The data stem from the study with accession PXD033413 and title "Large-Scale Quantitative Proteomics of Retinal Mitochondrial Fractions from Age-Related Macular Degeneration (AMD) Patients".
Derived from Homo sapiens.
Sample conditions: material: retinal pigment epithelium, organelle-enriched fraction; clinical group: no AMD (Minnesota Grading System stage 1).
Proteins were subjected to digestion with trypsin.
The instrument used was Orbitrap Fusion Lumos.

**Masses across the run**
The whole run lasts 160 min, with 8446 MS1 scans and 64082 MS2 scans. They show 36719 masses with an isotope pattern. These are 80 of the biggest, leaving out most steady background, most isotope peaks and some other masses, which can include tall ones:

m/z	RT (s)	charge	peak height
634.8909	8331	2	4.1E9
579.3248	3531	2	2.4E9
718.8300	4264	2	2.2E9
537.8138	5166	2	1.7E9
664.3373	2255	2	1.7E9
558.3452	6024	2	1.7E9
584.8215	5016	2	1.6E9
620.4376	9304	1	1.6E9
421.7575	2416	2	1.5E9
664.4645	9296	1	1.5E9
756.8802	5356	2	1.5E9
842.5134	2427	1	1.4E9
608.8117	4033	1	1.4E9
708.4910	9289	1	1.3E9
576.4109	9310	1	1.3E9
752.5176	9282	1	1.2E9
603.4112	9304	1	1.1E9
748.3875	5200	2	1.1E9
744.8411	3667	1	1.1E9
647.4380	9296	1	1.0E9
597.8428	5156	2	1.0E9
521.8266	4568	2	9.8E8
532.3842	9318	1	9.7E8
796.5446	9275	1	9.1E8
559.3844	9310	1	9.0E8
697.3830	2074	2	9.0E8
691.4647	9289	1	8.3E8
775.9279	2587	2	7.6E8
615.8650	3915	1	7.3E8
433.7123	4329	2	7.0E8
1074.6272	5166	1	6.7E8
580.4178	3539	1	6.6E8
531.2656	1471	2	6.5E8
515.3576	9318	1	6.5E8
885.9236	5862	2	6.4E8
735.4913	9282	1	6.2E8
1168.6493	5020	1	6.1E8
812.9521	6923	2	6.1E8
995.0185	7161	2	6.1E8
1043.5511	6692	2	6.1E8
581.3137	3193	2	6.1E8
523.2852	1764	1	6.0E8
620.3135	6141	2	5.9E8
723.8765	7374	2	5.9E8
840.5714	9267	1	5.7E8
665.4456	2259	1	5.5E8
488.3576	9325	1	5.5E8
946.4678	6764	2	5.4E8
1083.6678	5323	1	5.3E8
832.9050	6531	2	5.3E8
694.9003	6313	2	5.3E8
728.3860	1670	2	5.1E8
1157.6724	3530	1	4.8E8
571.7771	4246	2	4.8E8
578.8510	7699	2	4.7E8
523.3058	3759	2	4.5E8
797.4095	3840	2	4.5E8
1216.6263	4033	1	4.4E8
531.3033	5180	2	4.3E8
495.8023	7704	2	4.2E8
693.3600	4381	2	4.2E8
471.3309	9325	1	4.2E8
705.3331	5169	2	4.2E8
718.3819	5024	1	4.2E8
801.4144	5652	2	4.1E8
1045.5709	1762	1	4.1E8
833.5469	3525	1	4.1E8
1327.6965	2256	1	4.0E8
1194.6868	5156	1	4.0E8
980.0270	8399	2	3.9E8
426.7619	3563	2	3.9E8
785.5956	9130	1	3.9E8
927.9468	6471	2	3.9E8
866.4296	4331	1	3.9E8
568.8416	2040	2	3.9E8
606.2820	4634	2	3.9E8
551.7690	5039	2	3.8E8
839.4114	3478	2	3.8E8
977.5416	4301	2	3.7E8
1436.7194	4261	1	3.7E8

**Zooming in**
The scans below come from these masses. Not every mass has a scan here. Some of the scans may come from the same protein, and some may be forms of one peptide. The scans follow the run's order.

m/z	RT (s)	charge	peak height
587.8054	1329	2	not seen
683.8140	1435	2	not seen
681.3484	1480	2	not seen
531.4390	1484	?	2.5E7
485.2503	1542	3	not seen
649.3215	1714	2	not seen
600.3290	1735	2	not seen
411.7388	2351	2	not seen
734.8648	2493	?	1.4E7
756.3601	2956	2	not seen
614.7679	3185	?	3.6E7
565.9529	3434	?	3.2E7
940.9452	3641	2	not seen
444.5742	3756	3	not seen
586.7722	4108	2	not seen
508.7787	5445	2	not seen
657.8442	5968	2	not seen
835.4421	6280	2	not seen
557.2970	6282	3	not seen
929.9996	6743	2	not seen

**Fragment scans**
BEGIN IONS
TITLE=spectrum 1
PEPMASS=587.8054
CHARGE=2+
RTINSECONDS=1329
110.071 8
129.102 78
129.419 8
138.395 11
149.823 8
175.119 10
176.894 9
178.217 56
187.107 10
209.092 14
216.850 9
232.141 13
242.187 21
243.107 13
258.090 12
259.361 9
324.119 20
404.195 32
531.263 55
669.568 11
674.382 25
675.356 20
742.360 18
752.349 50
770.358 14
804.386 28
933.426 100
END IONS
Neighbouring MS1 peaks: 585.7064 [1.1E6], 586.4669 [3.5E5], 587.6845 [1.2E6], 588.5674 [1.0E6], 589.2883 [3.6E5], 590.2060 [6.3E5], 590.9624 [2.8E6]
Match: LKEDAEKDAR - favoured, 80%; something else - outside chance, 20%
Marked peaks:
175.119	y1
242.187	b2
531.263	y9(2+)
804.386	y7
933.426	y8

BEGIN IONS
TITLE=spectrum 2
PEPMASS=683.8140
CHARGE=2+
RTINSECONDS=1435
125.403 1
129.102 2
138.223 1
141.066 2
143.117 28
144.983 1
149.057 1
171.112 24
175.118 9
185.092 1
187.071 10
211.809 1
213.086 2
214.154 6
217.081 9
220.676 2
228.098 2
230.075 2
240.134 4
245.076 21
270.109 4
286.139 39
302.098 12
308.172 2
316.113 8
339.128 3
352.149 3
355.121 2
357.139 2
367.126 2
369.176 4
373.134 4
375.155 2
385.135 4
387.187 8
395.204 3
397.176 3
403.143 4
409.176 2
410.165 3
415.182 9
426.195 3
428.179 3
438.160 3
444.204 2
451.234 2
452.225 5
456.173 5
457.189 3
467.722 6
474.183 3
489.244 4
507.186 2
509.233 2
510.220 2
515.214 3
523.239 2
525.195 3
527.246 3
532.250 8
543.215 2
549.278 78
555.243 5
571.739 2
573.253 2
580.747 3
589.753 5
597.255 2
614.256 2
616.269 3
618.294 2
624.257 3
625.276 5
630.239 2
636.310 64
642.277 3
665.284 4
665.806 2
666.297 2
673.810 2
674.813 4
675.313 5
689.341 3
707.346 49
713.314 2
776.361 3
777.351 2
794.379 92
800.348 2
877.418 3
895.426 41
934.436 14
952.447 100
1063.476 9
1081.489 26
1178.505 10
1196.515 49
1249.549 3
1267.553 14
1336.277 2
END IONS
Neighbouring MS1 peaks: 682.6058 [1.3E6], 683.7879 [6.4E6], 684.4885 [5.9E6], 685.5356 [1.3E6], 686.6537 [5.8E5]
Match: VADEGTSASPGGYR - secure, 99%
Source protein: Rab effector MyRIP (MYRIP, Q8NFW9)
Marked peaks:
143.117	a2
171.112	b2
175.118	y1
185.092	int SP
187.071	int AD
217.081	int DE-28
245.076	int DE
286.139	b3
302.098	int DEG
316.113	int ADE
373.134	int ADEG
387.187	a4
395.204	y3
397.176	b4-18
403.143	int DEGT
415.182	b4
452.225	y4
467.722	y10-18(2+)
532.250	y5-17
549.278	y5
555.243	b6-18
573.253	b6
589.753	y12-18(2+)
618.294	y6-18
625.276	y13-18(2+)
636.310	y6
642.277	b7-18
674.813	precursor-18(2+)
675.313	precursor-18(2+) M+1
689.341	y7-18
707.346	y7
713.314	b8-18
776.361	y8-18
777.351	y8-17
794.379	y8
800.348	b9-18
877.418	y9-18
895.426	y9
934.436	y10-18
952.447	y10
1063.476	y11-18
1081.489	y11
1178.505	y12-18
1196.515	y12
1249.549	y13-18
1267.553	y13

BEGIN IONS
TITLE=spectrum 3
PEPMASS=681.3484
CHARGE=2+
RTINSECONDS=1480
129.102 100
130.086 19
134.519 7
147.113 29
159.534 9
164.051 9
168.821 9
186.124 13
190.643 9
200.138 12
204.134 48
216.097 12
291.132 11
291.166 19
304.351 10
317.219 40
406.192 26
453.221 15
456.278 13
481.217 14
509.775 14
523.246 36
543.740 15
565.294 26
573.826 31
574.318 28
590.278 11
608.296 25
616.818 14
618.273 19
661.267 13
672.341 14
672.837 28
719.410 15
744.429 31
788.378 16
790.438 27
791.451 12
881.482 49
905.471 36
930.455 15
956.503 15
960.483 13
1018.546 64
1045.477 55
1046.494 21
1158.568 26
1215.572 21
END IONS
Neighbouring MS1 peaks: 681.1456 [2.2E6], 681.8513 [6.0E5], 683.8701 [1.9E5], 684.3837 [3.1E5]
Match: SQQHHGLAADLGK - secure, 99%
Source protein: Retbindin (RTBDN, Q9BSG5)
Marked peaks:
129.102	y1-18
130.086	y1-17
147.113	y1
186.124	y2-18
204.134	y2
216.097	b2
317.219	y3
453.221	a4
481.217	b4
509.775	y10(2+)
523.246	b10(2+)
565.294	y11-17(2+)
574.318	y6
590.278	a5
608.296	b12(2+)
618.273	b5
672.341	precursor-18(2+)
672.837	precursor-17(2+)
744.429	y8
788.378	b7
881.482	y9
930.455	b9
1018.546	y10
1045.477	b10
1158.568	b11
1215.572	b12

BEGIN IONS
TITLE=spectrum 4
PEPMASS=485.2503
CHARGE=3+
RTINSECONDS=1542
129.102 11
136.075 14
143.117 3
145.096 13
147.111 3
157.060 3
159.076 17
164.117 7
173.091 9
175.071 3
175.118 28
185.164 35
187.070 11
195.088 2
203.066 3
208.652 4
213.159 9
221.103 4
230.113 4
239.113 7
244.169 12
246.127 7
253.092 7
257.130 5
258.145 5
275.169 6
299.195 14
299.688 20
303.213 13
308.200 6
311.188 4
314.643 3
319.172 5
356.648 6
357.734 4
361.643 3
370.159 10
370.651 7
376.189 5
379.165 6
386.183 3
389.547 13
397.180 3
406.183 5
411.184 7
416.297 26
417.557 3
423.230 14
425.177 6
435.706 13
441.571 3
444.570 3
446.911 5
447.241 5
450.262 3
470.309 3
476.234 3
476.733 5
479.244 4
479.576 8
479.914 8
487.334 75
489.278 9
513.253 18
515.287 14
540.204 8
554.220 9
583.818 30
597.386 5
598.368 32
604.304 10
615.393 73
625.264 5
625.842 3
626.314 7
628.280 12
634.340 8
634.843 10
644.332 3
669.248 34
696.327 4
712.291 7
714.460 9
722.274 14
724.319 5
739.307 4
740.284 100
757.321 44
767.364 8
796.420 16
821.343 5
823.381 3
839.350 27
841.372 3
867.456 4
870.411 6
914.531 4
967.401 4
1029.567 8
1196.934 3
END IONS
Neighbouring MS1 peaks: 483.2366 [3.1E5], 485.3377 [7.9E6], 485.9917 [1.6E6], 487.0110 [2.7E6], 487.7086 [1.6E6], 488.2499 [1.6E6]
Match: DATHDEAVQALKR - secure, 99%
Source protein: Beta-1-syntrophin (SNTB1, Q13884)
Marked peaks:
145.096	int AT-28
159.076	a2
173.091	int AT
175.118	y1
187.070	b2
208.652	y3(2+)
221.103	int TH-18
239.113	int TH
244.169	y4(2+)
253.092	int HD
299.688	y5-17(2+)
303.213	y2
308.200	y5(2+)
357.734	y6(2+)
361.643	b7-18(2+)
389.547	y10(3+)
397.180	a4
416.297	y3
423.230	y11(3+)
425.177	b4
446.911	y12(3+)
470.309	y4-17
479.244	precursor-18(3+)
479.576	precursor-17(3+)
479.914	precursor-17(3+) M+1
487.334	y4
515.287	y9(2+)
540.204	b5
583.818	y10(2+)
598.368	y5-17
615.393	y5
634.340	y11(2+)
634.843	y11(2+) M+1
669.248	b6
712.291	a7
714.460	y6
722.274	b7-18
740.284	b7
821.343	b8-18
839.350	b8
914.531	y8
967.401	b9
1029.567	y9

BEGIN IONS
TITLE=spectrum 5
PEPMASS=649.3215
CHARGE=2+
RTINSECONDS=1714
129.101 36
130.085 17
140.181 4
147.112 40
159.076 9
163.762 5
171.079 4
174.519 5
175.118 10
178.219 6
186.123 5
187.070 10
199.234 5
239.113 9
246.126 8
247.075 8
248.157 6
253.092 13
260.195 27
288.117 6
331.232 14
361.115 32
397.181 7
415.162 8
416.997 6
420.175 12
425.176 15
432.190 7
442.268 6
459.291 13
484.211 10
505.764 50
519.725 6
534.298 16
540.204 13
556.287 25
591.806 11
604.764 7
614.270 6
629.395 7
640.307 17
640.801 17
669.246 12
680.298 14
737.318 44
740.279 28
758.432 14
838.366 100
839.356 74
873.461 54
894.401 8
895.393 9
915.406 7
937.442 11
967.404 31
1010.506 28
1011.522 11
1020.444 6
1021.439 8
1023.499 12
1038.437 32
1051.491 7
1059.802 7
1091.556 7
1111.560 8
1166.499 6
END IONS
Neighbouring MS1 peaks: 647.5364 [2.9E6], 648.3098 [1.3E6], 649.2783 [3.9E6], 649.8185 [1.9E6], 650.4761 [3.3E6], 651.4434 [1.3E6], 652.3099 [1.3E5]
Compared with scan 4, the neutral mass is about 156.10 Da lighter. The peaks in common include that scan's b2, b4, b5, b6, b7, b8 and b9. Moved by the same mass: scan 4's y2 to 147.112 (y1 here), y3 to 260.195 (y2 here), y4 to 331.232 (y3 here), y5 to 459.291 (y4 here), y8 to 758.432 (y7 here).
Match: DATHDEAVQALK - secure, 99%
Source protein: Beta-1-syntrophin (SNTB1, Q13884)
Marked peaks:
129.101	y1-18
130.085	y1-17
147.112	y1
159.076	a2
187.070	b2
239.113	int TH
253.092	int HD
260.195	y2
288.117	b3
331.232	y3
397.181	a4
420.175	b8(2+)
425.176	b4
442.268	y4-17
459.291	y4
484.211	b9(2+)
505.764	y9(2+)
519.725	b10(2+)
540.204	b5
556.287	y10(2+)
591.806	y11(2+)
629.395	y6
640.307	precursor-18(2+)
640.801	precursor-17(2+)
669.246	b6
740.279	b7
758.432	y7
839.356	b8
873.461	y8
967.404	b9
1010.506	y9
1020.444	b10-18
1038.437	b10
1111.560	y10

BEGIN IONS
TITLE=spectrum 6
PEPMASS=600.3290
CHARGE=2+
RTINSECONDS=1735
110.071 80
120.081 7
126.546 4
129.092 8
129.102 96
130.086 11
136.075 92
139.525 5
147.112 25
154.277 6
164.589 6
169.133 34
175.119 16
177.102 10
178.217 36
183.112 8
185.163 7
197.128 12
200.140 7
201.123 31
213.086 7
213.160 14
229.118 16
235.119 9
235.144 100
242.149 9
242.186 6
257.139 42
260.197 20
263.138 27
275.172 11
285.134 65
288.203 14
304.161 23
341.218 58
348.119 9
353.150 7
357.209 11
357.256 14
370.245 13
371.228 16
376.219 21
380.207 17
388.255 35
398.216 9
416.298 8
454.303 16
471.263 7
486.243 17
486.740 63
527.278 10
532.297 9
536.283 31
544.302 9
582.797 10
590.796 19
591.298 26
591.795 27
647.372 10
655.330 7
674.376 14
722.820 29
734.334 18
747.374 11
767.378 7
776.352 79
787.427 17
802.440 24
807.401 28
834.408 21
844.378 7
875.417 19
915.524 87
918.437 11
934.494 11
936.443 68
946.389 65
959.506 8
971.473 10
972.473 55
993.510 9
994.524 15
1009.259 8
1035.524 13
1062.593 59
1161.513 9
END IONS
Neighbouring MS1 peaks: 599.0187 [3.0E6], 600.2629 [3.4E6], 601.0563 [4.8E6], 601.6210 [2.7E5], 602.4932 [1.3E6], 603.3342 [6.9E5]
Match: HFLQEELRK - secure, 98%
Source protein: GRAM domain-containing protein 4 (GRAMD4, Q6IC98)
Marked peaks:
110.071	imm. H
120.081	imm. F
129.102	y1-18
130.086	y1-17
147.112	y1
257.139	a2
285.134	b2
380.207	b3-18
398.216	b3
416.298	y3
527.278	b8(2+)
674.376	y5
802.440	y6
915.524	y7
1035.524	b8-18
1062.593	y8
Probably mixed in: YVEC[+57.0215]SALTQK (2+, m/z 599.79): b2 263.138, y2 275.172, y3 376.219, y6 647.372, y7 807.401, y8 936.443

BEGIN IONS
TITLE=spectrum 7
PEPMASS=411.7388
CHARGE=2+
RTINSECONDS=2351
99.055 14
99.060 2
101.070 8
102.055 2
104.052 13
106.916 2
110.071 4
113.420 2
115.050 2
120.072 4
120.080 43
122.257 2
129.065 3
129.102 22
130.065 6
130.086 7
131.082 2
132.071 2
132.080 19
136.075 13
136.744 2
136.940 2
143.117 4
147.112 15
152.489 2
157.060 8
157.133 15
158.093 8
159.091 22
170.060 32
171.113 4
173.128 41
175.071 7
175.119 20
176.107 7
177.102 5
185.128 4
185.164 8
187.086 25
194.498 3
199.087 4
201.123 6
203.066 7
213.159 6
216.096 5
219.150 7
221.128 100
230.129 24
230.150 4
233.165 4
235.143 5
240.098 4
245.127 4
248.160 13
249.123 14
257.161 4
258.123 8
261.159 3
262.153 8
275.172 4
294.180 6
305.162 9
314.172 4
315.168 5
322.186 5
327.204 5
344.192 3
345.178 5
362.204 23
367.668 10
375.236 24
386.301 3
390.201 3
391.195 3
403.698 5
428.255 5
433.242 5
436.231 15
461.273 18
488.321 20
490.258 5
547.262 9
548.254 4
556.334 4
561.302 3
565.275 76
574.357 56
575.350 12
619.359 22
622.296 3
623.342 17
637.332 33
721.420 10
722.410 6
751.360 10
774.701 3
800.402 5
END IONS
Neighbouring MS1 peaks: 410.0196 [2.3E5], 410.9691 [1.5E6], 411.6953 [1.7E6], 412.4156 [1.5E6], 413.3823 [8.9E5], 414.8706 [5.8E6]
Match: TFLVNTK - secure, 99%
Source protein: Rab effector MyRIP (MYRIP, Q8NFW9)
Marked peaks:
120.080	imm. F
129.102	y1-18
130.086	y1-17
147.112	y1
221.128	a2
230.150	y2-18
248.160	y2
249.123	b2
315.168	int VNT
327.204	int LVN
344.192	b3-18
345.178	y3-17
362.204	b3
461.273	b4
574.357	y5
721.420	y6

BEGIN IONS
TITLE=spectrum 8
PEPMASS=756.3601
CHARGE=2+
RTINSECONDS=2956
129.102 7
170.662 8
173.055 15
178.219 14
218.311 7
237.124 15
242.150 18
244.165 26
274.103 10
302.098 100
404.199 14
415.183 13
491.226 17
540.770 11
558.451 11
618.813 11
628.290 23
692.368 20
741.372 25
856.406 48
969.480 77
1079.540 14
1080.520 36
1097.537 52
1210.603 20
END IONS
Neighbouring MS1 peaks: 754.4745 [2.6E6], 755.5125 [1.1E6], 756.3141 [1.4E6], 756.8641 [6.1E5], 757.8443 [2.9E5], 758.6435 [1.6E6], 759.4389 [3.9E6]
Match: DGEIQLDLHSC[+57.0215]PK - secure, 99%
Source protein: Beta-1-syntrophin (SNTB1, Q13884)
Marked peaks:
129.102	y1-18
173.055	b2
242.150	int IQ
244.165	y2
274.103	a3
302.098	b3
404.199	y3
415.183	b4
491.226	y4
540.770	y9-17(2+)
628.290	y5
741.372	y6
856.406	y7
969.480	y8
1079.540	y9-18
1080.520	y9-17
1097.537	y9

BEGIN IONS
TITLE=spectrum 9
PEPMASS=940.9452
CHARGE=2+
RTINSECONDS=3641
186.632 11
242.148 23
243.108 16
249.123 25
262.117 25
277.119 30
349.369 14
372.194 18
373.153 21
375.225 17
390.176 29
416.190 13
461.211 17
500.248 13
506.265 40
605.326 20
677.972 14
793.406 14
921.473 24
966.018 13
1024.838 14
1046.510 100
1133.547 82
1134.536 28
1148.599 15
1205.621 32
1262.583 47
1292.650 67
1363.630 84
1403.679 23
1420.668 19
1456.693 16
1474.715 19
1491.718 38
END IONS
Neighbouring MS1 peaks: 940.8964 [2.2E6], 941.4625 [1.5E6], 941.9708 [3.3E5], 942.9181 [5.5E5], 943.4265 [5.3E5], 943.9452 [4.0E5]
Match: EFLQTESPESTELQSR - probable, 90%
Source protein: Nesprin-2 (SYNE2, Q8WXH0)
Marked peaks:
242.148	int LQ
249.123	a2
277.119	b2
372.194	b3-18
500.248	b4-18
1046.510	y9
1133.547	y10
1262.583	y11
1363.630	y12

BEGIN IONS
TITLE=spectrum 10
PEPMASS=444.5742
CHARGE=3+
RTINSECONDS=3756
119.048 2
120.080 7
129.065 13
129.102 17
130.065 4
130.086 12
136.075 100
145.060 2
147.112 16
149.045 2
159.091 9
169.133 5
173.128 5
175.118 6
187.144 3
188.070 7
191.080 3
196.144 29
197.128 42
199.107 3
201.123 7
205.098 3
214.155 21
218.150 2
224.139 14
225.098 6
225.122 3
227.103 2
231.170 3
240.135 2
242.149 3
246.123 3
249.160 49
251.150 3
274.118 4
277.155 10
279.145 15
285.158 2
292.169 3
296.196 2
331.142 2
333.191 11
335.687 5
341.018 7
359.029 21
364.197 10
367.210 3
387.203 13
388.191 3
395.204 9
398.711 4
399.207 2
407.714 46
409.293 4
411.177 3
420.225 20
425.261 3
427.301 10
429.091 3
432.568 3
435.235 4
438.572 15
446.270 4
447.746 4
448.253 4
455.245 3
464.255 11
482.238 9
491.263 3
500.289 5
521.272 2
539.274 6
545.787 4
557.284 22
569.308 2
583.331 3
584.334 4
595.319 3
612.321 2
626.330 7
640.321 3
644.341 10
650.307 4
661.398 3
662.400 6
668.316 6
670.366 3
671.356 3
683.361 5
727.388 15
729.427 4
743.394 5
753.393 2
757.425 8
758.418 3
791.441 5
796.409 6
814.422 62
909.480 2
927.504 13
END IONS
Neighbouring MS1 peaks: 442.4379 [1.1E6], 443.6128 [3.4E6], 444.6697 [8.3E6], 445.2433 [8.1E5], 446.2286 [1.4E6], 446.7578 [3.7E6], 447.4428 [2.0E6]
Match: QIYLSGLHSWK - secure, 99%
Source protein: Carnitine O-palmitoyltransferase 1, liver isoform (CPT1A, P50416)
Marked peaks:
129.102	y1-18
130.086	y1-17
136.075	imm. Y
145.060	int SG
147.112	y1
159.091	imm. W
173.128	int LS-28
201.123	int LS
214.155	a2
224.139	b2-18
225.098	int HS
225.122	b2-17
242.149	b2
246.123	int SW-28
249.160	int IY-28
251.150	int LH
274.118	int SW
277.155	int IY
279.145	y4(2+)
333.191	y2
335.687	y5(2+)
364.197	y6(2+)
387.203	b3-18
395.204	int SGLH
398.711	y7-18(2+)
407.714	y7(2+)
411.177	int HSW
420.225	y3
438.572	precursor-18(3+)
447.746	b8-18(2+)
464.255	y8(2+)
491.263	b9-18(2+)
500.289	b4-18
539.274	y4-18
545.787	y9(2+)
557.284	y4
644.341	b6-18
670.366	y5
727.388	y6
757.425	b7-18
796.409	y7-18
814.422	y7
927.504	y8

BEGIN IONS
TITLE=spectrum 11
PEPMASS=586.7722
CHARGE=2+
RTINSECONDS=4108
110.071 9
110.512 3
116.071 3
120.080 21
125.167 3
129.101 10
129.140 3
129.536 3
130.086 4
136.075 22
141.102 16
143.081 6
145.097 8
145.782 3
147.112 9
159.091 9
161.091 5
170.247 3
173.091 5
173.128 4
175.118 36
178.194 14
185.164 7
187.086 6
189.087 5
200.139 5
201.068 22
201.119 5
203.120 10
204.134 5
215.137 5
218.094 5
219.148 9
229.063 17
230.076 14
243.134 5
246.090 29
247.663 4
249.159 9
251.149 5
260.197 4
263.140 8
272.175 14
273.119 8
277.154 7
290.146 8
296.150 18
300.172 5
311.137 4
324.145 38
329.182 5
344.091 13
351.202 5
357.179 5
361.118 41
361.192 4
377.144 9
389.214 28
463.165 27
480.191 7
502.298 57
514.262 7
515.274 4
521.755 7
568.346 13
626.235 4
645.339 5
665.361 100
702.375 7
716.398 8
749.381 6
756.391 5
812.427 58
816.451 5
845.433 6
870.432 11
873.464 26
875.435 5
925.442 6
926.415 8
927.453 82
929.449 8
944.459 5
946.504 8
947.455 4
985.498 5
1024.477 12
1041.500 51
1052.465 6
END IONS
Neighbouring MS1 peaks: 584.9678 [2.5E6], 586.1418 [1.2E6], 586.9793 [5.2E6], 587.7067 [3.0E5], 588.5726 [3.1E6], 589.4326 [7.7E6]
Match: MNDFYIVDR - secure, 99%
Source protein: Anoctamin-6 (ANO6, Q4KMQ2)
Marked peaks:
120.080	imm. F
136.075	imm. Y
175.118	y1
218.094	a2
229.063	b2-17
230.076	int ND
246.090	b2
249.159	int YI-28
273.119	y2-17
277.154	int YI
290.146	y2
311.137	int FY
344.091	b3-17
361.118	b3
377.144	int NDF
389.214	y3
502.298	y4
665.361	y5
812.427	y6
927.453	y7
1024.477	y8-17
1041.500	y8

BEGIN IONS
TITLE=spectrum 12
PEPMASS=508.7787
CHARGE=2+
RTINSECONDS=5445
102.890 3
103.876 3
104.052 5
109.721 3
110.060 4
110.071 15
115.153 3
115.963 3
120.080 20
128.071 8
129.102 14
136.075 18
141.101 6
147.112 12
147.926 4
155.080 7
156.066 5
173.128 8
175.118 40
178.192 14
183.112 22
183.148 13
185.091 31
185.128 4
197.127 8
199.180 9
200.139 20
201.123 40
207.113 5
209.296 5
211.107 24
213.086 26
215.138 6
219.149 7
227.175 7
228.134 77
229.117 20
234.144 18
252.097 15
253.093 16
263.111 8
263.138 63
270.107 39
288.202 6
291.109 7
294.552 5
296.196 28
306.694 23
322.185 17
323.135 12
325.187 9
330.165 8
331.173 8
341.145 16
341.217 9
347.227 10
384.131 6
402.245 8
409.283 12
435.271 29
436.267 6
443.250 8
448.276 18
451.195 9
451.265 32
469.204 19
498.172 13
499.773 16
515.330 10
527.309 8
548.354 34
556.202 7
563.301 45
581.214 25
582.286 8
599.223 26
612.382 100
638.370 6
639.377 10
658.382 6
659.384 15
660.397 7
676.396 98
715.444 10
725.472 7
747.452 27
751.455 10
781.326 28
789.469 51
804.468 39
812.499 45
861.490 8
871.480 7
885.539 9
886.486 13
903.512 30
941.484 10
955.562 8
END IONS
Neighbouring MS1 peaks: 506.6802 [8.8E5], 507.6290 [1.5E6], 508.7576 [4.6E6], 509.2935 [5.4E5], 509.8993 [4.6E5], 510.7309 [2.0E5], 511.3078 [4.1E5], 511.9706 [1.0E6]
Match: DPGAQFLIR - probable, 95%
Source protein: SUMO-activating enzyme subunit 1 (SAE1, Q9UBE0)
Marked peaks:
120.080	imm. F
175.118	y1
185.091	a2
213.086	b2
252.097	b3-18
270.107	b3
288.202	y2
323.135	b4-18
341.145	b4
451.195	b5-18
451.265	y8(2+)
469.204	b5
499.773	precursor-18(2+)
548.354	y4
659.384	y5-17
747.452	y6
804.468	y7

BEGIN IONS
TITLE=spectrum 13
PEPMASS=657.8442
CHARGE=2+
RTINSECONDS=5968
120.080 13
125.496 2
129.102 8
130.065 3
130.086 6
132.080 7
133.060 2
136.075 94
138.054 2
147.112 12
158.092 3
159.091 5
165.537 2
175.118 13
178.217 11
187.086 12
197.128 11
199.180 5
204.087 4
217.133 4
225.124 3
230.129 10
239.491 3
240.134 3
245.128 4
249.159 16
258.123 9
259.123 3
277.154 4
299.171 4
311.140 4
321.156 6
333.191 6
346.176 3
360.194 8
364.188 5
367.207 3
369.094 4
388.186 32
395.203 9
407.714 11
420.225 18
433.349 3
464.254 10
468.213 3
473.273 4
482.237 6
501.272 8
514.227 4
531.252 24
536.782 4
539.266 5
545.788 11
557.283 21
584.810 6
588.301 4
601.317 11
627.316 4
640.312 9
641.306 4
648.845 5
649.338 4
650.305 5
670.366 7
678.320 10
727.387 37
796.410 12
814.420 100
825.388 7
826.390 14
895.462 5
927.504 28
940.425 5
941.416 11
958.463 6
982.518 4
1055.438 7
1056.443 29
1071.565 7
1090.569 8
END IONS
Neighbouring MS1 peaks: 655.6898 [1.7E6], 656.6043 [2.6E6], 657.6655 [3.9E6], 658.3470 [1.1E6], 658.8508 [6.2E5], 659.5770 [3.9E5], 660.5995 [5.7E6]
Compared with scan 10, this peptide measures about 17.03 Da lighter. Recurring here: scan 10's y4, y5, y6, y7, y7(2+), y8, y8(2+) and y9(2+). Moved by the same mass: scan 10's b2 to 225.124.
Match: [-17.0265]-QIYLSGLHSWK - secure, 99%
Source protein: Carnitine O-palmitoyltransferase 1, liver isoform (CPT1A, P50416)
Marked peaks:
129.102	y1-18
130.086	y1-17
136.075	imm. Y
147.112	y1
159.091	imm. W
197.128	a2
225.124	b2
249.159	int IY-28
277.154	int IY
333.191	y2
346.176	int YLS-18
360.194	a3
364.188	int YLS
388.186	b3
395.203	int SGLH
407.714	y7(2+)
420.225	y3
464.254	y8(2+)
473.273	a4
501.272	b4
536.782	y9-18(2+)
545.788	y9(2+)
557.283	y4
588.301	b5
627.316	b6-18
648.845	precursor-18(2+)
649.338	precursor-17(2+)
670.366	y5
727.387	y6
796.410	y7-18
814.420	y7
895.462	b8
927.504	y8
1090.569	y9
Probably mixed in: AWDDFFPGSDR (2+, m/z 656.78): y1 175.118, b2 258.123, y5 531.252, y6 678.320, y7 825.388, y9 1055.438

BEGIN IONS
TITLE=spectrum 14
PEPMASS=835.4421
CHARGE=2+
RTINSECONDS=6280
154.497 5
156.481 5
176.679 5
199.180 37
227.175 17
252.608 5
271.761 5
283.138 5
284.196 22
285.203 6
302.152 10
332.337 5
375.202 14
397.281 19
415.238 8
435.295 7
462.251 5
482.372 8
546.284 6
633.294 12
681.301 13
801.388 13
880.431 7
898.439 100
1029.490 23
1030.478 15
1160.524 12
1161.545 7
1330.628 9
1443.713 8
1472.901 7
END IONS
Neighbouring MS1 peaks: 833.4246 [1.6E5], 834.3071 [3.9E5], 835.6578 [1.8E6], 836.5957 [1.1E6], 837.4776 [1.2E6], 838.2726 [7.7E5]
Match: LILGLMMPPAHYDAK - secure, 99%
Source protein: Annexin A6 (ANXA6, P08133)
Marked peaks:
199.180	a2
227.175	b2
284.196	int ILG
302.152	int GLM
397.281	b4
415.238	int LGLM
633.294	y5
681.301	int PPAHYD
801.388	y7
880.431	y8-18
898.439	y8
1029.490	y9
1160.524	y10
1330.628	y12
1443.713	y13

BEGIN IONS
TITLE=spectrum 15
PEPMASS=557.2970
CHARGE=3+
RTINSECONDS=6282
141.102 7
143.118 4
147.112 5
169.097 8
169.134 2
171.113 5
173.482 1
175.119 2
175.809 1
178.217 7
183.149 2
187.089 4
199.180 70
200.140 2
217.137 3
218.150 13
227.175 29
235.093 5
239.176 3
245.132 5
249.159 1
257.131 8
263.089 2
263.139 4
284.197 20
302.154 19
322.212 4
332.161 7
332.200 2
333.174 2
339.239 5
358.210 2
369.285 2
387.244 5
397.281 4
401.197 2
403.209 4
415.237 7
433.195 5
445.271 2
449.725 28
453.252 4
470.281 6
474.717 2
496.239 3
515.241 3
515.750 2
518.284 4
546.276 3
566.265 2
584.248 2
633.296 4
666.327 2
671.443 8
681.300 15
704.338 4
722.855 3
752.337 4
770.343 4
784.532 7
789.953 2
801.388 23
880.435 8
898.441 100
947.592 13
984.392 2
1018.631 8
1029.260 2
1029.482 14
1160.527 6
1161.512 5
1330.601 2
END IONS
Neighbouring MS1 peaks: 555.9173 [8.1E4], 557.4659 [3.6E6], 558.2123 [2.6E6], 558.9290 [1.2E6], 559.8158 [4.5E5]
The same neutral mass as scan 14, at another charge and at about the same time. Recurring here: that scan's b2, b4, y5, y7, y8, y9 and y10.
Match: LILGLMMPPAHYDAK - secure, 99%
Source protein: Annexin A6 (ANXA6, P08133)
Marked peaks:
141.102	int PA-28
143.118	int LG-28
147.112	y1
169.097	int PA
171.113	int LG
199.180	a2
200.140	y2-18
217.137	int LM-28
218.150	y2
227.175	b2
235.093	int MM-28
245.132	int LM
263.089	int MM
284.197	int ILG
302.154	int GLM
333.174	y3
369.285	a4
397.281	b4
401.197	y7(2+)
403.209	int PPAH
415.237	int LGLM
433.195	int GLMM
449.725	y8(2+)
496.239	y4
515.241	y9(2+)
584.248	int PAHYD
633.296	y5
681.300	int PPAHYD
704.338	y6
801.388	y7
880.435	y8-18
898.441	y8
1029.482	y9
1160.527	y10

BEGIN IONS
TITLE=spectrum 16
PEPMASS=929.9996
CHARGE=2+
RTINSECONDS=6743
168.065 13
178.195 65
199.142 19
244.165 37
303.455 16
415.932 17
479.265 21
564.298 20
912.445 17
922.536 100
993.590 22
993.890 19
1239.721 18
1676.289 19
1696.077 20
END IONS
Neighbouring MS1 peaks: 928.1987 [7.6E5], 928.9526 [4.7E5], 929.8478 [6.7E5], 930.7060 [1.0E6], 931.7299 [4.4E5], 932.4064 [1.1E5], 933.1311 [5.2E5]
Match: VVEEYFVAPPGNISLPK - probable, 90%
Source protein: Glutamyl-tRNA(Gln) amidotransferase subunit C, mitochondrial (GATC, O43716)
Marked peaks:
199.142	b2
244.165	y2
479.265	int PPGNI
922.536	y9
993.590	y10
1239.721	y12

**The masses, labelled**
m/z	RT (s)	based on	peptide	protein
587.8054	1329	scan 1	LKEDAEKDAR (uncertain)	-
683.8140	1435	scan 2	VADEGTSASPGGYR	MYRIP
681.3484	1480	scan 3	SQQHHGLAADLGK	RTBDN
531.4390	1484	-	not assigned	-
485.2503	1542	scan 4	DATHDEAVQALKR	SNTB1
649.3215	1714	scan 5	DATHDEAVQALK	SNTB1
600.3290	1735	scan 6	HFLQEELRK	GRAMD4
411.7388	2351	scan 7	TFLVNTK	MYRIP
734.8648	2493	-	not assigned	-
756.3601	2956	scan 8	DGEIQLDLHSC[+57.0215]PK	SNTB1
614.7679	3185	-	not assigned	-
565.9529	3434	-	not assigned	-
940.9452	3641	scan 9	EFLQTESPESTELQSR	SYNE2
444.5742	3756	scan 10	QIYLSGLHSWK	CPT1A
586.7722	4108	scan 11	MNDFYIVDR	ANO6
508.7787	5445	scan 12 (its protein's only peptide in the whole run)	DPGAQFLIR	SAE1 (rests on one peptide)
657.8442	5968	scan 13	[-17.0265]-QIYLSGLHSWK	CPT1A
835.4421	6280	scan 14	LILGLMMPPAHYDAK	ANXA6
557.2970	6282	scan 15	LILGLMMPPAHYDAK	ANXA6
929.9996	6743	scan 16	VVEEYFVAPPGNISLPK	GATC

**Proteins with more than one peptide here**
- Scans 2 and 7: 2 peptides of Rab effector MyRIP (MYRIP, Q8NFW9). These scans cover residues 72-78 and 272-285 of its 859 residues.
- Scans 4, 5 and 8: 3 peptides of Beta-1-syntrophin (SNTB1, Q13884). These scans cover residues 170-182 and 505-517 of its 538 residues.